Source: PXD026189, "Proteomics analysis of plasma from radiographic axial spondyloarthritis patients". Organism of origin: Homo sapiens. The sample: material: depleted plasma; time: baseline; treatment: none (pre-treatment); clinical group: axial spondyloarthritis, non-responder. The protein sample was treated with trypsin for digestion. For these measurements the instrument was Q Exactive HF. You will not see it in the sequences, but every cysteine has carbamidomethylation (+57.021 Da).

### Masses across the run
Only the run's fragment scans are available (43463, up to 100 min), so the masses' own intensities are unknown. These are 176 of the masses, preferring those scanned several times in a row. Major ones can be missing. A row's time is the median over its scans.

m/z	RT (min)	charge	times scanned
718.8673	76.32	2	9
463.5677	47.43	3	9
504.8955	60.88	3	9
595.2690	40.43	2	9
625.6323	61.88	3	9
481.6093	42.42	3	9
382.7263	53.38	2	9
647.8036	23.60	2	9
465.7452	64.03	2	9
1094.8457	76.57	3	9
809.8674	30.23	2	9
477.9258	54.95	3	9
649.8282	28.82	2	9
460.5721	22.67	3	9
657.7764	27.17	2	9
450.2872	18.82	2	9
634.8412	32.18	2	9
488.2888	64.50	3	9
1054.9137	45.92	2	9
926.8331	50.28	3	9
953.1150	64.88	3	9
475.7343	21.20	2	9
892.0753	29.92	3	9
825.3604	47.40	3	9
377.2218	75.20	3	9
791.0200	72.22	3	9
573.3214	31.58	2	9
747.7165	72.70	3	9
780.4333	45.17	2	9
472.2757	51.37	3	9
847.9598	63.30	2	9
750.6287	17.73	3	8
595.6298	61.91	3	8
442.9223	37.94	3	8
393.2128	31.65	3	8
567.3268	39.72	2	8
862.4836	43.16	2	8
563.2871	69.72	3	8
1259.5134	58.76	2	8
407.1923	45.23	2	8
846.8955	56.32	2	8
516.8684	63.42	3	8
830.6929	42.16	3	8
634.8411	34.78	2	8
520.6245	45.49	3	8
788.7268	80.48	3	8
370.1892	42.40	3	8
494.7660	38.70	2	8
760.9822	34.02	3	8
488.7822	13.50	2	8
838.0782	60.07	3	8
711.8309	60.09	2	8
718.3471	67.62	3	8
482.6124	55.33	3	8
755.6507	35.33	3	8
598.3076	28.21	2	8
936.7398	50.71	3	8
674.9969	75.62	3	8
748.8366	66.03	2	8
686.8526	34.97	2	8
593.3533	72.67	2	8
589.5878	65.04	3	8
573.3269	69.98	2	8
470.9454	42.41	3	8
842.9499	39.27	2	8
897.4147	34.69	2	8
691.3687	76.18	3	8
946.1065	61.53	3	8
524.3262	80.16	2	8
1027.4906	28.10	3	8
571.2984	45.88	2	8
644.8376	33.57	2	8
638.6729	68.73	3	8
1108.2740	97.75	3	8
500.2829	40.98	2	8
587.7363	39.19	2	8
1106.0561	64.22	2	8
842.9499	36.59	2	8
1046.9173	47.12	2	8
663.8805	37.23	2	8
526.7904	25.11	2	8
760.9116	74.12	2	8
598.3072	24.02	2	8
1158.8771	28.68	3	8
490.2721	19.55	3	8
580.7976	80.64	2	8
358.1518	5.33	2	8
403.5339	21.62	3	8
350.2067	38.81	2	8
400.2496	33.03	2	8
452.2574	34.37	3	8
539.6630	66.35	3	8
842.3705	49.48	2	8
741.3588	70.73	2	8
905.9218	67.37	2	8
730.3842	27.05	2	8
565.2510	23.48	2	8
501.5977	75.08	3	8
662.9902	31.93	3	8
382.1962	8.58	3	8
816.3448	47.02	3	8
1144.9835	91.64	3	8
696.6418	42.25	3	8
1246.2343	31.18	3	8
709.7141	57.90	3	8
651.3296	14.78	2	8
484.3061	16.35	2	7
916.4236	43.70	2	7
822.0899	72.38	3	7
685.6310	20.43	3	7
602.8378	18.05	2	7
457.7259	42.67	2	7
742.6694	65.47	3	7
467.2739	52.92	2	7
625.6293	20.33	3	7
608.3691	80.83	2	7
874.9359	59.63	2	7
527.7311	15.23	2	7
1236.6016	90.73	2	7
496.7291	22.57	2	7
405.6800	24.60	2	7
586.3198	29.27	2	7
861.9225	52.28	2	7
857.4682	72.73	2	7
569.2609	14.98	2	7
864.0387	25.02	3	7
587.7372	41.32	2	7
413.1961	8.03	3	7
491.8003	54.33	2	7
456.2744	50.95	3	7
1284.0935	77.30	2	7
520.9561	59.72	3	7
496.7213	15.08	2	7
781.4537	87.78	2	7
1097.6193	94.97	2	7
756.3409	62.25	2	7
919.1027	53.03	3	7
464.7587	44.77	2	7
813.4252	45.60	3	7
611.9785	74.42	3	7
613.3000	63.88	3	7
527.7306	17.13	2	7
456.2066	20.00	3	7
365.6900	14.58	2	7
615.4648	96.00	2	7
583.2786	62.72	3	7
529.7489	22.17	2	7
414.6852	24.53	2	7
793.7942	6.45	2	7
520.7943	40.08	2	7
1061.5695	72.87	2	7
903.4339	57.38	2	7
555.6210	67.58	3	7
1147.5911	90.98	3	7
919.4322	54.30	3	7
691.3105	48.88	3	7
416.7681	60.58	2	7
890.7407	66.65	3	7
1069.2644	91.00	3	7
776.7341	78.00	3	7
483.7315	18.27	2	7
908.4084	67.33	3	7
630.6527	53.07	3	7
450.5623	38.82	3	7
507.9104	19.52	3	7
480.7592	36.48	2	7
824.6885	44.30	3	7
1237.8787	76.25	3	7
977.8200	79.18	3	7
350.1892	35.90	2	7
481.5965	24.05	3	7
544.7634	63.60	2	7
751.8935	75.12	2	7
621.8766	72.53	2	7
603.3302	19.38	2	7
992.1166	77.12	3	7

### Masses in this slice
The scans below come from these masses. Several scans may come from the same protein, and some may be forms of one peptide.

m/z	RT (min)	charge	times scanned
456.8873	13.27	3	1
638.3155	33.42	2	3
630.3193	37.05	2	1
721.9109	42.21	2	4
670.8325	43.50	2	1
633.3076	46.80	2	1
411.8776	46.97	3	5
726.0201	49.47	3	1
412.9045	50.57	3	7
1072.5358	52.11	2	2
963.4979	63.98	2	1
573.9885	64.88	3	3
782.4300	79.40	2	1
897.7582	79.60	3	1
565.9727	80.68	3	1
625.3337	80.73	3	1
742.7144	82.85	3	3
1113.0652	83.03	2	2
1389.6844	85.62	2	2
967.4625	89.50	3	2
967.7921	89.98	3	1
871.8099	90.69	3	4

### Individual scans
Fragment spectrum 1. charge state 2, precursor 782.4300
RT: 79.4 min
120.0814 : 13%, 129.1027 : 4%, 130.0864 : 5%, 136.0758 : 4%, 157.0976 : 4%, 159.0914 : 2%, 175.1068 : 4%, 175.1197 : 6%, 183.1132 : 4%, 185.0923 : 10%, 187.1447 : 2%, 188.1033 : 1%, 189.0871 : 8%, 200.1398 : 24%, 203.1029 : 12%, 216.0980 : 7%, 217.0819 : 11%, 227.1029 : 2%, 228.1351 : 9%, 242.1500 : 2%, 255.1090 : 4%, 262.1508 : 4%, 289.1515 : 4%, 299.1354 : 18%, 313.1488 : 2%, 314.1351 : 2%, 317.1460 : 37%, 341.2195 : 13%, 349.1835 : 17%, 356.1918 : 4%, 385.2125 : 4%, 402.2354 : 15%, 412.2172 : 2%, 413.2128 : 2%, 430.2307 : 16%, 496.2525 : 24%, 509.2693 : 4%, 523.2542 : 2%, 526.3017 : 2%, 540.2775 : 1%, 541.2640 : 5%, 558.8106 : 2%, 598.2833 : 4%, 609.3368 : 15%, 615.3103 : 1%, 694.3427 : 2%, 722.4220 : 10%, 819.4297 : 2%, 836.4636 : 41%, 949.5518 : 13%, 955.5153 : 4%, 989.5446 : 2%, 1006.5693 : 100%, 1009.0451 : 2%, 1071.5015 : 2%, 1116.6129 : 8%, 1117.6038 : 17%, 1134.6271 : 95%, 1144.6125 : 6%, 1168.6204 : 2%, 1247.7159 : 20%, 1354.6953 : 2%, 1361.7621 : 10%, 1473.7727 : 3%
Matches:
- TTNIQGINLLFSSR (almost certain, 99%)
Ion assignments: 175.1197 (y1) | 262.1508 (y2) | 349.1835 (y3) | 496.2525 (y4) | 609.3368 (y5) | 722.4220 (y6) | 836.4636 (y7) | 949.5518 (y8) | 1006.5693 (y9) | 1134.6271 (y10) | 1247.7159 (y11) | 1361.7621 (y12) | 203.1029 (b2) | 317.1460 (b3) | 430.2307 (b4) | 615.3103 (b6) | 955.5153 (b9) | 819.4297 (y7-NH3) | 989.5446 (y9-NH3) | 1116.6129 (y10-H2O) | 1117.6038 (y10-NH3) | 558.8106 (y10-H2O++) | 185.0923 (b2-H2O) | 299.1354 (b3-H2O) | 412.2172 (b4-H2O) | 540.2775 (b5-H2O) | 541.2640 (b5-NH3) | 598.2833 (b6-NH3) | 175.1068 (a2) | 289.1515 (a3) | 402.2354 (a4) | 188.1033 (int. TN-CO) | 200.1398 (int. NI-CO) | 216.0980 (int. TN) | 228.1351 (int. NI) | 242.1500 (int. IQ) | 341.2195 (int. INL) | 356.1918 (int. NIQ) | 413.2128 (int. NIQG) | 120.0814 (imm F)

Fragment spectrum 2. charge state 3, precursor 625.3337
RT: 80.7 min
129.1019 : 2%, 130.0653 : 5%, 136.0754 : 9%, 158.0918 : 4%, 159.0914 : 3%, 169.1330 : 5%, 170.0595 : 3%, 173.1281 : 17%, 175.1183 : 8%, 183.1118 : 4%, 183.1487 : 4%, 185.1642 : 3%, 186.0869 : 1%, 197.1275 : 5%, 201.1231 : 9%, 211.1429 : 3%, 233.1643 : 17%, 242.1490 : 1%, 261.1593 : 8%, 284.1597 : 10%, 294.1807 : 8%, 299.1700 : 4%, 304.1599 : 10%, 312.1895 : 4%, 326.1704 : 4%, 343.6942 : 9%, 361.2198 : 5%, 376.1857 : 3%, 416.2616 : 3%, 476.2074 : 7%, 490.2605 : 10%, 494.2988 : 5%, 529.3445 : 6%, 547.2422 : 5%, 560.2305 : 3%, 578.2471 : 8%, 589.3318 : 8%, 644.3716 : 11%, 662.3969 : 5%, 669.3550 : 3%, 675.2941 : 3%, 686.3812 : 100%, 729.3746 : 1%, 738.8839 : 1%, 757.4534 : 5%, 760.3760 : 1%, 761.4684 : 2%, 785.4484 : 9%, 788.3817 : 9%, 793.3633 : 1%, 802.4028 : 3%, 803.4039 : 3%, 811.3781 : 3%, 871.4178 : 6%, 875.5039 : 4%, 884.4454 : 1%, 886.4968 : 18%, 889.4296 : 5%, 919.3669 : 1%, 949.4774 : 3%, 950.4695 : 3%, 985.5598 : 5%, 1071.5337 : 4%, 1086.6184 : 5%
Matches:
- LFDSDPITVTVPVEVSR (almost certain, 99%)
Ion assignments: 175.1183 (y1) | 361.2198 (y3) | 490.2605 (y4) | 589.3318 (y5) | 686.3812 (y6) | 343.6942 (y6++) | 785.4484 (y7) | 886.4968 (y8) | 985.5598 (y9) | 1086.6184 (y10) | 261.1593 (b2) | 376.1857 (b3) | 578.2471 (b5) | 675.2941 (b6) | 788.3817 (b7) | 889.4296 (b8) | 158.0918 (y1-NH3) | 669.3550 (y6-NH3) | 560.2305 (b5-H2O) | 871.4178 (b8-H2O) | 1071.5337 (b10-H2O) | 233.1643 (a2) | 169.1330 (int. VP-CO) | 173.1281 (int. TV-CO) | 183.1118 (int. TV-H2O) | 183.1487 (int. PI-CO) | 197.1275 (int. VP) | 201.1231 (int. TV) | 211.1429 (int. PI) | 294.1807 (int. PIT-H2O) | 312.1895 (int. PIT) | 326.1704 (int. DPI)

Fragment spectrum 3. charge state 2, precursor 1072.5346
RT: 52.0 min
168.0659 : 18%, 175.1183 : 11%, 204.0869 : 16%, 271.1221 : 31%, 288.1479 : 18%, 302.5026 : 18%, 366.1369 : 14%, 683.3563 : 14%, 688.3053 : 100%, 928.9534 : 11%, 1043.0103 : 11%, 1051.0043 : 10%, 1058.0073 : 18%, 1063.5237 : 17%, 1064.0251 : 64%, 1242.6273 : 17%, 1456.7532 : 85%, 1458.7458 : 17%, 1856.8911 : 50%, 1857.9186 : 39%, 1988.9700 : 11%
Matches:
- MRPSTDTITVMVENSHGLR (highly likely, 90%)
Ion assignments: 175.1183 (y1) | 683.3563 (y6) | 1242.6273 (y11) | 1456.7532 (y13) | 288.1479 (b2) | 688.3053 (b6) | 271.1221 (b2-NH3) | 1063.5237 (precursor-H2O++) | 1064.0251 (precursor-NH3++)

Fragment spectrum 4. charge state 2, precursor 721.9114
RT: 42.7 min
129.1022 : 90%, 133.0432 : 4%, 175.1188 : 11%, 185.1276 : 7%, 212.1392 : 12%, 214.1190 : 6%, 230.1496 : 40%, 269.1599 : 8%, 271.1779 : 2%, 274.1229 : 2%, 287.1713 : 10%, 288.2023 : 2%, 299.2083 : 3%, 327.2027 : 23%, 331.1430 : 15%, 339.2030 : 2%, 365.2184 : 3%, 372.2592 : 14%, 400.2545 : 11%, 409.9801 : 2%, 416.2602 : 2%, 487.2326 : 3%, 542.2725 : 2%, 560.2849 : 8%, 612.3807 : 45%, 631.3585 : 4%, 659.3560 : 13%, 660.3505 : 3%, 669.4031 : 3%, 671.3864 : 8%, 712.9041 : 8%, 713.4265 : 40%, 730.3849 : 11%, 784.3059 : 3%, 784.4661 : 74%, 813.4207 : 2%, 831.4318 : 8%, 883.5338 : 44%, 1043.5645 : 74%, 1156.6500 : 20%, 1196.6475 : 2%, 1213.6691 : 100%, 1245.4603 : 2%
Matches:
- TKGLCVATPVQLR (almost certain, 99%)
Ion assignments: 175.1188 (y1) | 288.2023 (y2) | 416.2602 (y3) | 612.3807 (y5) | 713.4265 (y6) | 784.4661 (y7) | 883.5338 (y8) | 1043.5645 (y9) | 1156.6500 (y10) | 1213.6691 (y11) | 671.3864 (y12++) | 230.1496 (b2) | 287.1713 (b3) | 400.2545 (b4) | 560.2849 (b5) | 659.3560 (b6) | 730.3849 (b7) | 831.4318 (b8) | 271.1779 (y2-NH3) | 1196.6475 (y11-NH3) | 212.1392 (b2-H2O) | 269.1599 (b3-H2O) | 542.2725 (b5-H2O) | 813.4207 (b8-H2O) | 372.2592 (a4) | 631.3585 (a6) | 712.9041 (precursor-H2O++) | 274.1229 (int. LC) | 299.2083 (int. KGL) | 331.1430 (int. GLC) | 133.0432 (imm C(cam))

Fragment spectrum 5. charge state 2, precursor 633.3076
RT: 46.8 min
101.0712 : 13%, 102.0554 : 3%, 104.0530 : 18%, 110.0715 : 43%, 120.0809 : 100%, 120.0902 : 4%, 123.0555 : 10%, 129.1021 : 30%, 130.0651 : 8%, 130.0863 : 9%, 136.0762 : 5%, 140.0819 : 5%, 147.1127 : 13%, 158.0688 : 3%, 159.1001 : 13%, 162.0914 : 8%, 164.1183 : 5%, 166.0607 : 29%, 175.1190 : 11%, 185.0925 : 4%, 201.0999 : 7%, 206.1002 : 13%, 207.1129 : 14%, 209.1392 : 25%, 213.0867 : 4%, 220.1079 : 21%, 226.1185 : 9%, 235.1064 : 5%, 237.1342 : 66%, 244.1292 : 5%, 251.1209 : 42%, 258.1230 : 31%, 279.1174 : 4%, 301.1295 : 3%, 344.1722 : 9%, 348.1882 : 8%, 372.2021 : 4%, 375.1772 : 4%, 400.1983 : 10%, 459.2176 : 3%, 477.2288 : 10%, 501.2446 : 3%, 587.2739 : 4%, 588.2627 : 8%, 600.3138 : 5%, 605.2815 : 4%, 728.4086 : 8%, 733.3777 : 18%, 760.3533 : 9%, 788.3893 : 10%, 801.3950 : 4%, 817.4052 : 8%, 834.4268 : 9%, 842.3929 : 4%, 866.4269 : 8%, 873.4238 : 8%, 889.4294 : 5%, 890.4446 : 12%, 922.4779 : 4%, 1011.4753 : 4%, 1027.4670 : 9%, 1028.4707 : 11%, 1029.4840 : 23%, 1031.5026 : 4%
Matches:
- VHYTVCIW(+31.99)R (highly likely, 85%)
Ion assignments: 175.1190 (y1) | 866.4269 (y6) | 1029.4840 (y7) | 237.1342 (b2) | 400.1983 (b3) | 501.2446 (b4) | 600.3138 (b5) | 760.3533 (b6) | 873.4238 (b7) | 375.1772 (y2-H2O) | 1011.4753 (y7-H2O) | 209.1392 (a2) | 372.2021 (a3) | 110.0715 (imm H) | 136.0762 (imm Y)

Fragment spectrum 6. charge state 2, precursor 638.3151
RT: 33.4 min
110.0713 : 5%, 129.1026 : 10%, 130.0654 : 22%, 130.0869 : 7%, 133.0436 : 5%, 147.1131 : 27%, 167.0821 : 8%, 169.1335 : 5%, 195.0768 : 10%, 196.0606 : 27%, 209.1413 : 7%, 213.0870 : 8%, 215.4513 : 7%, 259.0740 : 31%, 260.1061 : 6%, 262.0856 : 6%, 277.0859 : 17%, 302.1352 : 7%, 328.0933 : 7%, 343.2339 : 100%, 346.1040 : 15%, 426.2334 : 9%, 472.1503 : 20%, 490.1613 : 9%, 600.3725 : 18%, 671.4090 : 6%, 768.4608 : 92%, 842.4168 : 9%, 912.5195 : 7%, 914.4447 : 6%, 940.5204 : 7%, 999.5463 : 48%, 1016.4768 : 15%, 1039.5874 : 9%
Matches:
- EM(+15.99)SGSPASGIPVK (almost certain, 99%)
Ion assignments: 147.1131 (y1) | 343.2339 (y3) | 600.3725 (y6) | 671.4090 (y7) | 768.4608 (y8) | 912.5195 (y10) | 999.5463 (y11) | 277.0859 (b2) | 129.1026 (y1-H2O) | 130.0869 (y1-NH3) | 213.0870 (b2-CH4SO) | 259.0740 (b2-H2O) | 346.1040 (b3-H2O) | 490.1613 (b5-H2O) | 426.2334 (int. PASGI)

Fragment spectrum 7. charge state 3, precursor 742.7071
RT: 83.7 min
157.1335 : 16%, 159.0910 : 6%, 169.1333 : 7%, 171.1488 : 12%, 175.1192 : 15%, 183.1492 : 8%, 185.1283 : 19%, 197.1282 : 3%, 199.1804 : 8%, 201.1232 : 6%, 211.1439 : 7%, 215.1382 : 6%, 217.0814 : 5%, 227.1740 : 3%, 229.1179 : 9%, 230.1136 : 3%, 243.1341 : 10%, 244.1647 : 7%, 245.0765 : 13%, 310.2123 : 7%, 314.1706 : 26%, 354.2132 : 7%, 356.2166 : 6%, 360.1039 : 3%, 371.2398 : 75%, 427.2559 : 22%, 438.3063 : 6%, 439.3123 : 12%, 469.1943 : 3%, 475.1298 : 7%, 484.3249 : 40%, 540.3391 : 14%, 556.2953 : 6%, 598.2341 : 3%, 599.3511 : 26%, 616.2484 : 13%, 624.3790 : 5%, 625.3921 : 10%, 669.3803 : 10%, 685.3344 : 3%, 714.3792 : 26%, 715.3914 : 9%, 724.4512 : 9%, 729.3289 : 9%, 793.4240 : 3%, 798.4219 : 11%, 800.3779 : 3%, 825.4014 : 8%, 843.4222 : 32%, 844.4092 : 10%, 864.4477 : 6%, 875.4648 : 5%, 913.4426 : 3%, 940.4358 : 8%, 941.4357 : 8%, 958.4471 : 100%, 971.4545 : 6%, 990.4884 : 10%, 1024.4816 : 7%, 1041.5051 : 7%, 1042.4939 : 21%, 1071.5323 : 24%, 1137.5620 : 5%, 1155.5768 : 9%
Matches:
- ALEILQ(+0.98)EEDLIDEDDIPVR (almost certain, 99%)
Ion assignments: 175.1192 (y1) | 371.2398 (y3) | 484.3249 (y4) | 599.3511 (y5) | 714.3792 (y6) | 843.4222 (y7) | 958.4471 (y8) | 1071.5323 (y9) | 185.1283 (b2) | 314.1706 (b3) | 427.2559 (b4) | 540.3391 (b5) | 669.3803 (b6) | 798.4219 (b7) | 1042.4939 (b9) | 1155.5768 (b10) | 354.2132 (y3-NH3) | 940.4358 (y8-H2O) | 1024.4816 (b9-H2O) | 1137.5620 (b10-H2O) | 157.1335 (a2) | 169.1333 (int. PV-CO) | 183.1492 (int. IP-CO) | 197.1282 (int. PV) | 199.1804 (int. IL-CO) | 201.1232 (int. DL-CO) | 211.1439 (int. IP) | 215.1382 (int. LE-CO) | 217.0814 (int. ED-CO) | 227.1740 (int. IL) | 229.1179 (int. DL) | 243.1341 (int. LE) | 245.0765 (int. ED) | 310.2123 (int. IPV) | 356.2166 (int. LEI) | 360.1039 (int. DED) | 475.1298 (int. DEDD) | 941.4357 (y8-H2O isotope)

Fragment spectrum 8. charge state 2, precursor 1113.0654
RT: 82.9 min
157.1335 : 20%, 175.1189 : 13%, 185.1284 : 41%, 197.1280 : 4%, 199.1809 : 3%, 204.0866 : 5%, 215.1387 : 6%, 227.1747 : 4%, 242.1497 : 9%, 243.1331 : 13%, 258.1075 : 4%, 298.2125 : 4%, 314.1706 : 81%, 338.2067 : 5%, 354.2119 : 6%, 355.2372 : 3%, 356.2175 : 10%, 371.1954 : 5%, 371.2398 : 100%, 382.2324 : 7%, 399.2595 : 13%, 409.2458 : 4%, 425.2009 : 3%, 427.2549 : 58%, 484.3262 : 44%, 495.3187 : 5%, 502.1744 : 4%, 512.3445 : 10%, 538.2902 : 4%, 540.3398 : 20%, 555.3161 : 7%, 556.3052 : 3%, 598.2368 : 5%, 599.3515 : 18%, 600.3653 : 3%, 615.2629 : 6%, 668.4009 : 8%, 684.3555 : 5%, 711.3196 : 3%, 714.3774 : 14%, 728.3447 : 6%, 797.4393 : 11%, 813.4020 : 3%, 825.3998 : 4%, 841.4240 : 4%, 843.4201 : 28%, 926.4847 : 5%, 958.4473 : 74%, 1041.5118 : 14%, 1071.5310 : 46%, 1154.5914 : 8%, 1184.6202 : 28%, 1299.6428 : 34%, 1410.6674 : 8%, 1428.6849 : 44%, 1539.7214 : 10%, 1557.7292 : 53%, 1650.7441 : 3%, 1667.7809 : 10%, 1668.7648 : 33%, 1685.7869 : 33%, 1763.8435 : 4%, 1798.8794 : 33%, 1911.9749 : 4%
Compared with scan 7, this peptide measures about 0.98 Da lighter. The peaks in common include scan 7's y1, y3, y4, y5, y6, y7, y8 and y9. Shifted by that mass: scan 7's b6 to 668.4009, b7 to 797.4393, b9 to 1041.5118, b10 to 1154.5914.
Matches:
- ALEILQEEDLIDEDDIPVR (almost certain, 99%)
Ion assignments: 175.1189 (y1) | 371.2398 (y3) | 484.3262 (y4) | 599.3515 (y5) | 714.3774 (y6) | 843.4201 (y7) | 958.4473 (y8) | 1071.5310 (y9) | 1184.6202 (y10) | 1299.6428 (y11) | 1428.6849 (y12) | 1557.7292 (y13) | 1685.7869 (y14) | 1798.8794 (y15) | 185.1284 (b2) | 314.1706 (b3) | 427.2549 (b4) | 540.3398 (b5) | 668.4009 (b6) | 797.4393 (b7) | 926.4847 (b8) | 1041.5118 (b9) | 1154.5914 (b10) | 354.2119 (y3-NH3) | 1410.6674 (y12-H2O) | 1539.7214 (y13-H2O) | 1667.7809 (y14-H2O) | 1668.7648 (y14-NH3) | 409.2458 (b4-H2O) | 157.1335 (a2) | 399.2595 (a4) | 512.3445 (a5) | 197.1280 (int. PV) | 199.1809 (int. IL-CO) | 215.1387 (int. LE-CO) | 227.1747 (int. IL) | 242.1497 (int. LQ) | 243.1331 (int. LE) | 258.1075 (int. QE) | 338.2067 (int. LEI-H2O) | 356.2175 (int. LEI) | 371.1954 (int. LQE) | 502.1744 (int. QEED)

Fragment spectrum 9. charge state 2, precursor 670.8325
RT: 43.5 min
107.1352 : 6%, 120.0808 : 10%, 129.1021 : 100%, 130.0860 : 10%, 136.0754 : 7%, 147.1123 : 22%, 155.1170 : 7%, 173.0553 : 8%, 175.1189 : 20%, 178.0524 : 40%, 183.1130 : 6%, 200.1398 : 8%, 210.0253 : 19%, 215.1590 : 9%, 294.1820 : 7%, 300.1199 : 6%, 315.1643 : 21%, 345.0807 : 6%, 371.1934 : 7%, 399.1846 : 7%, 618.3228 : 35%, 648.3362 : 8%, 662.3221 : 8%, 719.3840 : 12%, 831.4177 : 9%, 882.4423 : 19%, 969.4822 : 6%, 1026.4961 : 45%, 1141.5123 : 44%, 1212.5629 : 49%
Matches:
- KADGSYAAW(+15.99)LSR (more likely than not, 70%)
Ion assignments: 175.1189 (y1) | 648.3362 (y5) | 719.3840 (y6) | 882.4423 (y7) | 969.4822 (y8) | 1026.4961 (y9) | 1141.5123 (y10) | 1212.5629 (y11) | 200.1398 (b2) | 315.1643 (b3) | 183.1130 (b2-NH3) | 662.3221 (precursor-NH3++) | 173.0553 (int. DG) | 136.0754 (imm Y)

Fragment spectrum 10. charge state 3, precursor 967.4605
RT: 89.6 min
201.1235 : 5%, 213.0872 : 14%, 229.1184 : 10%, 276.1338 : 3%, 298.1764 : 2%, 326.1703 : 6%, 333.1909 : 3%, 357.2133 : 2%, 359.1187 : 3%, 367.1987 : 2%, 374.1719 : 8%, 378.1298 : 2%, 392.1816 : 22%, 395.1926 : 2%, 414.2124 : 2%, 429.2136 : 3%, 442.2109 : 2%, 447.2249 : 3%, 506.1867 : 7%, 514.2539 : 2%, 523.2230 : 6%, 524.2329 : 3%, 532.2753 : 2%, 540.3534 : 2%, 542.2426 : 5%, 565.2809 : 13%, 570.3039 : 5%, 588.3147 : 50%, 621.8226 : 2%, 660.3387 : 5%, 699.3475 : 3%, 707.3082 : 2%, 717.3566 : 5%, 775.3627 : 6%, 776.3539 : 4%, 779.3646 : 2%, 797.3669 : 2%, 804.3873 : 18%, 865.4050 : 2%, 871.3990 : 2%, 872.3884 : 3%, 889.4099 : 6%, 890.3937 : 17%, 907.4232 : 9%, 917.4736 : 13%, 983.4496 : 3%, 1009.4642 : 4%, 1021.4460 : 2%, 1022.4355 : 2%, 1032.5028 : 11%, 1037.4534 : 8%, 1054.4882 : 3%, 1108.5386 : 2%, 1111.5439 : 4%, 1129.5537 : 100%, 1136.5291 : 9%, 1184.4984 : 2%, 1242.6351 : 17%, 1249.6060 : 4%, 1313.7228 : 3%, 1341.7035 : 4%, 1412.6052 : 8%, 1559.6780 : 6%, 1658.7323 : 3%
Matches:
- EVYMPSSIFQDDFVIPDISEPGTWK (almost certain, 99%)
Ion assignments: 333.1909 (y2) | 588.3147 (y5) | 717.3566 (y6) | 804.3873 (y7) | 917.4736 (y8) | 1032.5028 (y9) | 1129.5537 (y10) | 565.2809 (y10++) | 1242.6351 (y11) | 621.8226 (y11++) | 1341.7035 (y12) | 229.1184 (b2) | 392.1816 (b3) | 523.2230 (b4) | 707.3082 (b6) | 907.4232 (b8) | 1054.4882 (b9) | 1412.6052 (b12) | 1559.6780 (b13) | 1658.7323 (b14) | 570.3039 (y5-H2O) | 699.3475 (y6-H2O) | 1111.5439 (y10-H2O) | 374.1719 (b3-H2O) | 889.4099 (b8-H2O) | 201.1235 (a2) | 213.0872 (int. PD) | 276.1338 (int. FQ) | 326.1703 (int. IPD) | 359.1187 (int. QDD) | 378.1298 (int. DDF) | 442.2109 (int. PGTW) | 506.1867 (int. FQDD) | 532.2753 (int. PSSIF) | 542.2426 (int. PDISE) | 660.3387 (int. PSSIFQ)

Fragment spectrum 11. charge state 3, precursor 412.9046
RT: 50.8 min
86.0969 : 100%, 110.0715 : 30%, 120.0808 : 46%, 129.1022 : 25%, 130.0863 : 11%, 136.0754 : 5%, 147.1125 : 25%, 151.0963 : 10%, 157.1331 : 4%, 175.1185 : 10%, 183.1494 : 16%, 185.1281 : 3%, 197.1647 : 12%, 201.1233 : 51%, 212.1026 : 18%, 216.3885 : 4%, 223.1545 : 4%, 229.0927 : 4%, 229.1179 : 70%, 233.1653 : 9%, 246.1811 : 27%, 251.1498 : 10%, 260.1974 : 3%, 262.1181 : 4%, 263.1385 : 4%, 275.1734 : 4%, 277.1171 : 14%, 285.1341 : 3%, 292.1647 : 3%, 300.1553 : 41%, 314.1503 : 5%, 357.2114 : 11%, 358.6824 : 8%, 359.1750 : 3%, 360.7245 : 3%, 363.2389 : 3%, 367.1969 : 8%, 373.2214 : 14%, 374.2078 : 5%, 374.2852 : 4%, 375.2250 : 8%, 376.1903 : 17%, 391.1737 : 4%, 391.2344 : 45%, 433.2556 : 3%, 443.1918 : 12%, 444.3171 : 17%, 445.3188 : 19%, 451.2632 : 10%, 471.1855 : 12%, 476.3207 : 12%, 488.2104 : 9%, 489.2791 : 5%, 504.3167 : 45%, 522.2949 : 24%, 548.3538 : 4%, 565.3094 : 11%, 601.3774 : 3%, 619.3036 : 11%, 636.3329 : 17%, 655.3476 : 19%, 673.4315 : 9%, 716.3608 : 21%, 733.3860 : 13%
Matches:
- KYVLPNFEVK (almost certain, 99%)
Ion assignments: 147.1125 (y1) | 246.1811 (y2) | 375.2250 (y3) | 522.2949 (y4) | 636.3329 (y5) | 733.3860 (y6) | 367.1969 (y6++) | 292.1647 (b2) | 391.2344 (b3) | 504.3167 (b4) | 129.1022 (y1-H2O) | 130.0863 (y1-NH3) | 357.2114 (y3-H2O) | 619.3036 (y5-NH3) | 716.3608 (y6-NH3) | 358.6824 (y6-NH3++) | 373.2214 (b3-H2O) | 374.2078 (b3-NH3) | 363.2389 (a3) | 476.3207 (a4) | 201.1233 (int. EV-CO) | 212.1026 (int. PN) | 229.1179 (int. EV) | 262.1181 (int. NF) | 263.1385 (int. YV) | 277.1171 (int. FE) | 488.2104 (int. PNFE) | 86.0969 (imm L/I) | 120.0808 (imm F) | 136.0754 (imm Y)

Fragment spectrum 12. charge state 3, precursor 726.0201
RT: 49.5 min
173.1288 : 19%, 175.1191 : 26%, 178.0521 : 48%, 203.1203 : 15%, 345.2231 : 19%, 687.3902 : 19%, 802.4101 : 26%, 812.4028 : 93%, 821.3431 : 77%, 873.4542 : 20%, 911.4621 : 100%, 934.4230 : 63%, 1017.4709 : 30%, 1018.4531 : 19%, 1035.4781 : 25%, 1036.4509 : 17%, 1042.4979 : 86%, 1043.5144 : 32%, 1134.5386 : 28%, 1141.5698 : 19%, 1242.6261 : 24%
Matches:
- M(+31.99)RPSTDTITVMVENSHGLR (less likely, 30%)
Ion assignments: 175.1191 (y1) | 345.2231 (y3) | 812.4028 (y7) | 911.4621 (y8) | 1042.4979 (y9) | 1141.5698 (y10) | 1242.6261 (y11) | 821.3431 (b7) | 934.4230 (b8) | 1035.4781 (b9) | 1134.5386 (b10) | 1017.4709 (b9-H2O) | 1018.4531 (b9-NH3)

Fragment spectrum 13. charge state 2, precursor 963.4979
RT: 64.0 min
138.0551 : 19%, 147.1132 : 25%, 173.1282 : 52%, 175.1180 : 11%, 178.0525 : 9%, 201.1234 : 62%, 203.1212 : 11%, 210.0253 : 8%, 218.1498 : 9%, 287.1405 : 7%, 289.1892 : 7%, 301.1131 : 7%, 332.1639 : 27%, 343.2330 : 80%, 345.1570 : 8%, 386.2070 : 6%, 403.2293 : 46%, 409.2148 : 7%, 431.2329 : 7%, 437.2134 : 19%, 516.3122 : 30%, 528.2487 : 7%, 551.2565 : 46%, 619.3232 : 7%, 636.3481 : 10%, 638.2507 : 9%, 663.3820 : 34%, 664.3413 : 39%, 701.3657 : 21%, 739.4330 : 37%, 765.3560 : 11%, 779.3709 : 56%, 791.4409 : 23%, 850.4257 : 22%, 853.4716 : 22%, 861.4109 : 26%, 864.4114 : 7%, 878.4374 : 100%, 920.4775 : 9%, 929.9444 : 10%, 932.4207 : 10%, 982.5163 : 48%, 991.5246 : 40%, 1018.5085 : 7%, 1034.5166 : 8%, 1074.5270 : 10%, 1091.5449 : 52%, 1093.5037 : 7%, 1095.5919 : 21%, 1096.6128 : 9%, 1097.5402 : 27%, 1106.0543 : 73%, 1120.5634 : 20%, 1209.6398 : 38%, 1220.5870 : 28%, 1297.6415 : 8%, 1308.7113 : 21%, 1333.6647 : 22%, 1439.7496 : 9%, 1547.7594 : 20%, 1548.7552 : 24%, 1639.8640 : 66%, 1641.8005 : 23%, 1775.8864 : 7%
Matches:
- HNIEVLEGNEQFINAAK (highly likely, 90%)
Ion assignments: 147.1132 (y1) | 218.1498 (y2) | 289.1892 (y3) | 403.2293 (y4) | 516.3122 (y5) | 663.3820 (y6) | 791.4409 (y7) | 920.4775 (y8) | 1034.5166 (y9) | 1091.5449 (y10) | 1220.5870 (y11) | 1333.6647 (y12) | 201.1234 (y2-NH3) | 386.2070 (y4-NH3) | 1074.5270 (y10-NH3) | 301.1131 (int. EGN)

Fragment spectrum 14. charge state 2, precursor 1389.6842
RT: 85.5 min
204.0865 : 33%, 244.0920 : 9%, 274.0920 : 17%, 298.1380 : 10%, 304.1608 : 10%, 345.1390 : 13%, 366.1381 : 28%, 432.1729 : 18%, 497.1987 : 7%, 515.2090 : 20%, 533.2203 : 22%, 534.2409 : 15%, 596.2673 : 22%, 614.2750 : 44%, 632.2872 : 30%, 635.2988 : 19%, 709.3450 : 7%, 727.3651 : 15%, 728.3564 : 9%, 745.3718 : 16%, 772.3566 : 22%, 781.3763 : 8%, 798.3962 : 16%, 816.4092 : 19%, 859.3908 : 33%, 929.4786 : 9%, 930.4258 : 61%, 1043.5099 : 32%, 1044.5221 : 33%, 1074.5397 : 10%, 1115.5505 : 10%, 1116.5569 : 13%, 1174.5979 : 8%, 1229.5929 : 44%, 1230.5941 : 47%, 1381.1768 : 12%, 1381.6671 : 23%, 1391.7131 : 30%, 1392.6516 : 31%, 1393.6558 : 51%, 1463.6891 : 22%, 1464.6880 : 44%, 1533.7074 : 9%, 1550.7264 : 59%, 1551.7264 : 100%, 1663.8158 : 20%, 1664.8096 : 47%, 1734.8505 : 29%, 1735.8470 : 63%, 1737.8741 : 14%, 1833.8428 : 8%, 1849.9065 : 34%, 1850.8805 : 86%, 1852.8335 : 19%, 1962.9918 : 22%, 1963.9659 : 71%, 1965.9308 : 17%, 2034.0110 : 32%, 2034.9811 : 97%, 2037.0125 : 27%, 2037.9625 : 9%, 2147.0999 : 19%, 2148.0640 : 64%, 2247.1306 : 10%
Matches:
- STQDTVIALDALSAYWIASHTTEER (almost certain, 99%)
Ion assignments: 304.1608 (y2) | 635.2988 (y5) | 772.3566 (y6) | 859.3908 (y7) | 930.4258 (y8) | 1043.5099 (y9) | 1229.5929 (y10) | 1392.6516 (y11) | 1463.6891 (y12) | 1550.7264 (y13) | 1663.8158 (y14) | 1734.8505 (y15) | 2034.0110 (y18) | 432.1729 (b4) | 533.2203 (b5) | 632.2872 (b6) | 745.3718 (b7) | 816.4092 (b8) | 1044.5221 (b10) | 1115.5505 (b11) | 1735.8470 (b16) | 1533.7074 (y13-NH3) | 515.2090 (b5-H2O) | 614.2750 (b6-H2O) | 727.3651 (b7-H2O) | 798.3962 (b8-H2O) | 1381.1768 (precursor-NH3++) | 244.0920 (int. QD) | 345.1390 (int. TQD) | 1116.5569 (b11 isotope) | 1230.5941 (y10 isotope) | 1381.6671 (precursor-NH3++ isotope) | 1393.6558 (y11 isotope) | 1551.7264 (y13 isotope)

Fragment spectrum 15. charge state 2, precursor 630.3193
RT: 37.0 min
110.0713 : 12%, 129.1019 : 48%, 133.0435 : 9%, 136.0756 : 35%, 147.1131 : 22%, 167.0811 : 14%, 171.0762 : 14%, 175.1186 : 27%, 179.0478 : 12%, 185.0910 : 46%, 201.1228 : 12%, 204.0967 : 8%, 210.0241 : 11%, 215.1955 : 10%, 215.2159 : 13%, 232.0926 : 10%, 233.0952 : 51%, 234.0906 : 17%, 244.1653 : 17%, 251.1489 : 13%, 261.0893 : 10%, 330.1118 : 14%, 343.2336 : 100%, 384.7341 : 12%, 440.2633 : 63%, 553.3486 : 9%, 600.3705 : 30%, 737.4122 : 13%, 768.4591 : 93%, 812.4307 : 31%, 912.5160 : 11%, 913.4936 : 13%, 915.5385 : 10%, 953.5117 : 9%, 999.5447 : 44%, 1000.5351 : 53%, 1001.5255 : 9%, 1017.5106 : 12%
Compared with scan 6, this peptide measures about 15.99 Da lighter. The peaks in common include scan 6's y1, y3, y6, y8, y10 and y11. Shifted by that mass: that scan's b2 to 261.0893.
Matches:
- EMSGSPASGIPVK (almost certain, 99%)
Ion assignments: 147.1131 (y1) | 343.2336 (y3) | 600.3705 (y6) | 768.4591 (y8) | 384.7341 (y8++) | 912.5160 (y10) | 999.5447 (y11) | 261.0893 (b2) | 129.1019 (y1-H2O) | 330.1118 (b3-H2O) | 233.0952 (a2) | 167.0811 (int. SP-H2O) | 185.0910 (int. SP) | 232.0926 (int. SGS)

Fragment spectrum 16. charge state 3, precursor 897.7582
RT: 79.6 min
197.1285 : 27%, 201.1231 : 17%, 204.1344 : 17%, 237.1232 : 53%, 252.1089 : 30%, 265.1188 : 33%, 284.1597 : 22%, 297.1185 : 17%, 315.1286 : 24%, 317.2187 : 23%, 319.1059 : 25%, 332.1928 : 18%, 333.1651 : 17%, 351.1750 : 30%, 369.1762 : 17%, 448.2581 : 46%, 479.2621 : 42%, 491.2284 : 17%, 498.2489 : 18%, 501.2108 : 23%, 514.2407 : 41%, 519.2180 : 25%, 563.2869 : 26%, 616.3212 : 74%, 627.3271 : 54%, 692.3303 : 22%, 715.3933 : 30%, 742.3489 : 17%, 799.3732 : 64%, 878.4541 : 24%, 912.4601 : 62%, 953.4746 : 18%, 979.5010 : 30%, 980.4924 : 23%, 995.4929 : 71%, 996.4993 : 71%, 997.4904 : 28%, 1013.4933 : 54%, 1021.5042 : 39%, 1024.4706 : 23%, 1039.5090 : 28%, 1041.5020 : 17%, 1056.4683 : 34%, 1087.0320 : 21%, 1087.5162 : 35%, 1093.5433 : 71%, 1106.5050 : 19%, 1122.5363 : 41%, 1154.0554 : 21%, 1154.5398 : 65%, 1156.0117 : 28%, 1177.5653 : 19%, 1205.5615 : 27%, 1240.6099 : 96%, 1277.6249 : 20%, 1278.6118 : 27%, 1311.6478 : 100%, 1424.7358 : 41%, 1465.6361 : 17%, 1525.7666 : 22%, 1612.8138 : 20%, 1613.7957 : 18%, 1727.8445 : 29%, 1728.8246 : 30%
Matches:
- TGCSLMGASVDSTLAFNTYVHFQGK (almost certain, 99%)
Ion assignments: 204.1344 (y2) | 332.1928 (y3) | 479.2621 (y4) | 616.3212 (y5) | 715.3933 (y6) | 878.4541 (y7) | 979.5010 (y8) | 1093.5433 (y9) | 1240.6099 (y10) | 1311.6478 (y11) | 1424.7358 (y12) | 1612.8138 (y14) | 1727.8445 (y15) | 1021.5042 (y19++) | 1087.0320 (y20++) | 319.1059 (b3) | 501.2108 (b5-H2O)

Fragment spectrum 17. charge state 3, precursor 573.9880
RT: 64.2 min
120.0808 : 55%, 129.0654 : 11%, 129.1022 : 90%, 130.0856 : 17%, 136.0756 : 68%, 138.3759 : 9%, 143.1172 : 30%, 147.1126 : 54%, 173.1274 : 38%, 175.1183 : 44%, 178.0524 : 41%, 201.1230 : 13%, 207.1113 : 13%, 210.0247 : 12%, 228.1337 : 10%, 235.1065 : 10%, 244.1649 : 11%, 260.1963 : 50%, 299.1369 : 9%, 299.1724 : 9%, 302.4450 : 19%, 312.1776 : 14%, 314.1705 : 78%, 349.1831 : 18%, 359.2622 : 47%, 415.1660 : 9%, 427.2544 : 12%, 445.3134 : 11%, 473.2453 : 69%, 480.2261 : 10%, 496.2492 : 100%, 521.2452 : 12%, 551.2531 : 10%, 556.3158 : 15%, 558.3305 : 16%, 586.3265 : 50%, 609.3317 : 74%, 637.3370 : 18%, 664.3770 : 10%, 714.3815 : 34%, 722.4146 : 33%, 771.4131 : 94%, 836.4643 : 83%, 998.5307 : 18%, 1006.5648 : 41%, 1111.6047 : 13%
Against scan 1, the neutral mass is about 156.10 Da heavier. The peaks in common include scan 1's y1, y3, y4, y5, y6, y7 and y9. Moved by the same mass: that scan's b3 to 473.2453 (b4 here), b4 to 586.3265 (b5 here), b6 to 771.4131 (b7 here), b9 to 1111.6047 (b10 here).
Matches:
- RTTNIQGINLLFSSR (almost certain, 99%)
Ion assignments: 175.1183 (y1) | 349.1831 (y3) | 496.2492 (y4) | 609.3317 (y5) | 722.4146 (y6) | 836.4643 (y7) | 1006.5648 (y9) | 473.2453 (b4) | 586.3265 (b5) | 714.3815 (b6) | 771.4131 (b7) | 998.5307 (b9) | 1111.6047 (b10) | 556.3158 (b10++) | 558.3305 (a5) | 207.1113 (int. FS-CO) | 228.1337 (int. NI) | 235.1065 (int. FS) | 299.1724 (int. IQG) | 120.0808 (imm F)

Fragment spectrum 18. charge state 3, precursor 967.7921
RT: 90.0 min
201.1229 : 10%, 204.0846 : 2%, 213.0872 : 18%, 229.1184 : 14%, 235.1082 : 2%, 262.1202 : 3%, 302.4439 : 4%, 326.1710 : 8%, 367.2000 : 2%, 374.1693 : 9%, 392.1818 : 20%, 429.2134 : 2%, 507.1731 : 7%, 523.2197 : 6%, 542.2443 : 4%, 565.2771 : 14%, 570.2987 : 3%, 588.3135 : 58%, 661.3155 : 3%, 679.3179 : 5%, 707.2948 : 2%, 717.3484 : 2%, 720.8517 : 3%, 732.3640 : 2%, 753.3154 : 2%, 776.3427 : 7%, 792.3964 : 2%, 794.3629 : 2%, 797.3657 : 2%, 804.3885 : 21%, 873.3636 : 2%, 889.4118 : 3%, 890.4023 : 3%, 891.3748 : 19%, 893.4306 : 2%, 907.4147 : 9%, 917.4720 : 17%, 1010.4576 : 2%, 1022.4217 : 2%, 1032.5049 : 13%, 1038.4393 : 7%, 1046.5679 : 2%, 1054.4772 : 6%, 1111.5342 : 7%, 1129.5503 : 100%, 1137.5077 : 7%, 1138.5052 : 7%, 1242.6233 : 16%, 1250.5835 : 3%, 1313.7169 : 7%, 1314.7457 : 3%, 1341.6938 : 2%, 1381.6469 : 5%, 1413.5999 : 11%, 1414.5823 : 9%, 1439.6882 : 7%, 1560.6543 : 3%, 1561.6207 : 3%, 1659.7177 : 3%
Compared with scan 10, the neutral mass is about 0.99 Da heavier. Recurring here: scan 10's y6, y7, y8, y9, y10, y10++, y11 and y12. Moved by the same mass: scan 10's b12 to 1413.5999, b13 to 1560.6543, b14 to 1659.7177.
Matches:
- EVYMPSSIFQ(+0.98)DDFVIPDISEPGTWK (highly likely, 85%)
- EVYMPSSIFQDDFVIPDISEPGTWK as its M+1 isotope (less likely, 5%)
The 1 Da shift has two readings: isotope or deamidation.
Ion assignments for the first candidate: 588.3135 (y5) | 717.3484 (y6) | 804.3885 (y7) | 917.4720 (y8) | 1032.5049 (y9) | 1129.5503 (y10) | 565.2771 (y10++) | 1242.6233 (y11) | 1341.6938 (y12) | 229.1184 (b2) | 392.1818 (b3) | 523.2197 (b4) | 707.2948 (b6) | 907.4147 (b8) | 1054.4772 (b9) | 1413.5999 (b12) | 1560.6543 (b13) | 1659.7177 (b14) | 570.2987 (y5-H2O) | 1111.5342 (y10-H2O) | 374.1693 (b3-H2O) | 776.3427 (b7-H2O) | 889.4118 (b8-H2O) | 201.1229 (a2) | 213.0872 (int. PD) | 326.1710 (int. IPD) | 507.1731 (int. FQ(+0.98)DD) | 542.2443 (int. PDISE) | 661.3155 (int. PSSIFQ(+0.98))

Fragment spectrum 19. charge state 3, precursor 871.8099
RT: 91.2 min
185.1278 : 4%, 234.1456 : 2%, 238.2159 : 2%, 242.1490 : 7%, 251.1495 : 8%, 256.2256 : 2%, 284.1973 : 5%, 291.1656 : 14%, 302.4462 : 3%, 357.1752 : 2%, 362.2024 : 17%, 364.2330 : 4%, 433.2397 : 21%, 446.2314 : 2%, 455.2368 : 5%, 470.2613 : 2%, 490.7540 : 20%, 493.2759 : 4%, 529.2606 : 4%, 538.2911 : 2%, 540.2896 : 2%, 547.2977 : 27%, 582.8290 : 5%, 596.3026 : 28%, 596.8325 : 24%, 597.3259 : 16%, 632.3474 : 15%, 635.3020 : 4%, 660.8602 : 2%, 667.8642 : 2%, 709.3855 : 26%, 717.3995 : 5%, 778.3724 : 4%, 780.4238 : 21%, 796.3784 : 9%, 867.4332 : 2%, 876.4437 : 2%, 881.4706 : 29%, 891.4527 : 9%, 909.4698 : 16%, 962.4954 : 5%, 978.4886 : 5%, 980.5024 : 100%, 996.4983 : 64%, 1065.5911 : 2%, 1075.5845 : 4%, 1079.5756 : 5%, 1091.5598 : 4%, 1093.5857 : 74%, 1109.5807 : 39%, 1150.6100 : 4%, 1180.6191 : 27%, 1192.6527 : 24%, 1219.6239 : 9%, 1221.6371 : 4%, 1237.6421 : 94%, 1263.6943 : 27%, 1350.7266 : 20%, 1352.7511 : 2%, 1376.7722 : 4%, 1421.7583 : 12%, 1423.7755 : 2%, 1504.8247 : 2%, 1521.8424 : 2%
Matches:
- LHLETDSLALVALGALDTALYAAGSK (almost certain, 99%)
Ion assignments: 234.1456 (y2) | 291.1656 (y3) | 362.2024 (y4) | 433.2397 (y5) | 596.3026 (y6) | 709.3855 (y7) | 780.4238 (y8) | 881.4706 (y9) | 996.4983 (y10) | 1109.5807 (y11) | 1180.6191 (y12) | 1237.6421 (y13) | 1350.7266 (y14) | 1421.7583 (y15) | 251.1495 (b2) | 364.2330 (b3) | 493.2759 (b4) | 796.3784 (b7) | 909.4698 (b8) | 455.2368 (b8++) | 980.5024 (b9) | 490.7540 (b9++) | 1093.5857 (b10) | 547.2977 (b10++) | 1192.6527 (b11) | 596.8325 (b11++) | 1263.6943 (b12) | 632.3474 (b12++) | 1376.7722 (b13) | 717.3995 (b14++) | 1504.8247 (b15) | 978.4886 (y10-H2O) | 1219.6239 (y13-H2O) | 778.3724 (b7-H2O) | 891.4527 (b8-H2O) | 446.2314 (b8-H2O++) | 962.4954 (b9-H2O) | 1075.5845 (b10-H2O) | 538.2911 (b10-H2O++) | 1065.5911 (a10) | 185.1278 (int. LA) | 242.1490 (int. ALG) | 284.1973 (int. ALV) | 357.1752 (int. GALD)

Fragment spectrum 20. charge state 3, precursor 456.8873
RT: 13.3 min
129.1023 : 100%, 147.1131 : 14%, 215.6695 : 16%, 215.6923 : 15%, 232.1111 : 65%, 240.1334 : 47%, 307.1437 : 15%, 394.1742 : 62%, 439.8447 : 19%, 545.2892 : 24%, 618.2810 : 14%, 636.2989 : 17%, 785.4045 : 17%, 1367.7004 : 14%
Matches:
- MHTFTRVTSCK as its M+1 isotope (more likely than not, 65%)
Ion assignments: 147.1131 (y1) | 307.1437 (y2) | 394.1742 (y3) | 618.2810 (b5) | 129.1023 (y1-H2O)

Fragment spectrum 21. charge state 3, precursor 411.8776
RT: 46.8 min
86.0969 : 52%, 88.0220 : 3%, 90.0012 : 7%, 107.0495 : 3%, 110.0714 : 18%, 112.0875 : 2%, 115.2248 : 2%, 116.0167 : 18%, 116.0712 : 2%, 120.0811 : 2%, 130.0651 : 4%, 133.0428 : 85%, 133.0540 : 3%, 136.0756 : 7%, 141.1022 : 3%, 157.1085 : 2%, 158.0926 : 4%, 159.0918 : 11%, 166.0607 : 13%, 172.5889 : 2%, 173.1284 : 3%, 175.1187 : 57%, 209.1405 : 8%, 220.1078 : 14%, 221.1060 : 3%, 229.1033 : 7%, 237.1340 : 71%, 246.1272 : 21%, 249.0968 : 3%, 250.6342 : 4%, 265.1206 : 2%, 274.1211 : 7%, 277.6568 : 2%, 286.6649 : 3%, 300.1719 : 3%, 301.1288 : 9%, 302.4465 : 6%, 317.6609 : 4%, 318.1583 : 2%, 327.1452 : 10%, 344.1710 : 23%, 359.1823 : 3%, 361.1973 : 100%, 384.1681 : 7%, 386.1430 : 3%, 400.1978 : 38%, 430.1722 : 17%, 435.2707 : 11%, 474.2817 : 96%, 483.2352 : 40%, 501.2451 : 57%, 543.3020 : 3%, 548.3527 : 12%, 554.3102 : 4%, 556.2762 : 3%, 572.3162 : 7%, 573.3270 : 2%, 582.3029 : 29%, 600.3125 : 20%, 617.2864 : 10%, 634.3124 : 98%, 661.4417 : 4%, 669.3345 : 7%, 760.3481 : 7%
Compared with scan 5, the neutral mass is about 31.99 Da lighter. Recurring here: that scan's b2, b3, b4, b5, b6 and y1.
Matches:
- VHYTVCIWR (almost certain, 99%)
Ion assignments: 175.1187 (y1) | 361.1973 (y2) | 474.2817 (y3) | 634.3124 (y4) | 317.6609 (y4++) | 237.1340 (b2) | 400.1978 (b3) | 501.2451 (b4) | 600.3125 (b5) | 760.3481 (b6) | 157.1085 (y1-H2O) | 158.0926 (y1-NH3) | 344.1710 (y2-NH3) | 172.5889 (y2-NH3++) | 617.2864 (y4-NH3) | 483.2352 (b4-H2O) | 582.3029 (b5-H2O) | 209.1405 (a2) | 572.3162 (a5) | 246.1272 (int. CI-CO) | 274.1211 (int. CI) | 300.1719 (int. IW) | 301.1288 (int. HY) | 86.0969 (imm L/I) | 110.0714 (imm H) | 112.0875 (imm R-NH3) | 133.0428 (imm C(cam)) | 136.0756 (imm Y) | 159.0918 (imm W)

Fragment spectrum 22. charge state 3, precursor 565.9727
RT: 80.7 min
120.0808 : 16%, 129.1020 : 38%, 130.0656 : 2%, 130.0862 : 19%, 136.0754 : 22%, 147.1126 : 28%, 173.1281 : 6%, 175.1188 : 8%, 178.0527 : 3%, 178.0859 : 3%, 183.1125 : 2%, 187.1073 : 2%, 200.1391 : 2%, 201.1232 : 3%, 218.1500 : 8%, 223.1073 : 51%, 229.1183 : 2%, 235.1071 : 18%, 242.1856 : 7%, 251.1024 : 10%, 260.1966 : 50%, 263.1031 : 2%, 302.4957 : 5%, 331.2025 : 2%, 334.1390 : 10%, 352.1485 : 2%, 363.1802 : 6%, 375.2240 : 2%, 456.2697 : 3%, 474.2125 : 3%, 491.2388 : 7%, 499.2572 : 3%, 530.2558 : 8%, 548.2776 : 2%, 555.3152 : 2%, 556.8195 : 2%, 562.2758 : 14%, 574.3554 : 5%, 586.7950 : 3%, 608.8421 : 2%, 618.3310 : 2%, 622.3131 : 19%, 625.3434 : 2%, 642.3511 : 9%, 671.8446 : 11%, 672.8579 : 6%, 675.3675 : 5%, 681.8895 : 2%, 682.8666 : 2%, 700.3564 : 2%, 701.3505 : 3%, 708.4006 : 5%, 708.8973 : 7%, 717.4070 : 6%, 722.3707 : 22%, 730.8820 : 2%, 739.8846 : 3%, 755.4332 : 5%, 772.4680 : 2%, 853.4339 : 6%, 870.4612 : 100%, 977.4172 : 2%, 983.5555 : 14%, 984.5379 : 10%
Matches:
- DFALLSLQVPLKDAK + a calcium ion in place of two protons (+37.947 Da) (site open) (less likely, 30%)
Ion assignments: 147.1126 (y1) | 218.1500 (y2) | 625.3434 (y11++) | 681.8895 (y12++) | 717.4070 (y13++) | 263.1031 (b2) | 334.1390 (b3) | 739.8846 (b13++) | 129.1020 (y1-H2O) | 130.0862 (y1-NH3) | 200.1391 (y2-H2O) | 201.1232 (y2-NH3) | 708.4006 (y13-H2O++) | 708.8973 (y13-NH3++) | 870.4612 (b8-H2O) | 730.8820 (b13-H2O++) | 235.1071 (a2) | 120.0808 (imm F)

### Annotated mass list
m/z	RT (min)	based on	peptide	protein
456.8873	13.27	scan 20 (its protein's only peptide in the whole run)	MHTFTRVTSCK as its M+1 isotope (uncertain)	VAV3, if the peptide is right (rests on one peptide)
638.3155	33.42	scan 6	EM(+15.99)SGSPASGIPVK	C4A (or a close relative)
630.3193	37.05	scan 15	EMSGSPASGIPVK	C4A (or a close relative)
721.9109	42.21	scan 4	TKGLCVATPVQLR	C4A (or a close relative)
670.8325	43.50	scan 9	KADGSYAAW(+15.99)LSR (uncertain)	C4A (or a close relative), if the peptide is right
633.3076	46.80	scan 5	VHYTVCIW(+31.99)R	C4A (or a close relative)
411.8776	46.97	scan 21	VHYTVCIWR	C4A (or a close relative)
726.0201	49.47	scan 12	M(+31.99)RPSTDTITVMVENSHGLR (only a guess)	C4A (or a close relative), if the peptide is right
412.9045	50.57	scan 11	KYVLPNFEVK	C4A (or a close relative)
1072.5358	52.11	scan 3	MRPSTDTITVMVENSHGLR	C4A (or a close relative)
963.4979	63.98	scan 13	HNIEVLEGNEQFINAAK	PRSS1 (or a close relative)
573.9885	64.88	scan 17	RTTNIQGINLLFSSR	C4A (or a close relative)
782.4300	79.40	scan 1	TTNIQGINLLFSSR	C4A (or a close relative)
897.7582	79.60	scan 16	TGCSLMGASVDSTLAFNTYVHFQGK	AGT
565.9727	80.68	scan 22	DFALLSLQVPLKDAK, carrying a calcium ion in place of two protons (+37.947 Da) at an undetermined site (only a guess)	C4A (or a close relative), if the peptide is right
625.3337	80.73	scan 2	LFDSDPITVTVPVEVSR	CLU
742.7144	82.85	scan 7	ALEILQ(+0.98)EEDLIDEDDIPVR	C4A (or a close relative)
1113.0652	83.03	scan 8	ALEILQEEDLIDEDDIPVR	C4A (or a close relative)
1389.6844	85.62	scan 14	STQDTVIALDALSAYWIASHTTEER	C4A (or a close relative)
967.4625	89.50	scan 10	EVYMPSSIFQDDFVIPDISEPGTWK	C4A (or a close relative)
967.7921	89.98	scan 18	EVYMPSSIFQ(+0.98)DDFVIPDISEPGTWK	C4A (or a close relative)
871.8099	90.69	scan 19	LHLETDSLALVALGALDTALYAAGSK	C4A (or a close relative)

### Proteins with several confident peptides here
- Scans 1, 3, 4, 5, 6, 7, 8, 10, 11, 14, 15, 17, 18, 19 and 21: 11 peptides of Complement C4-A (C4A, P0C0L4). These scans cover residues 123-137, 167-185, 190-214, 235-244, 392-404, 589-614, 757-775, 816-828, 1301-1325 and 1466-1474 of its 1744 residues. Each could also come from a close relative. Scans 9, 12 and 22 may belong here too.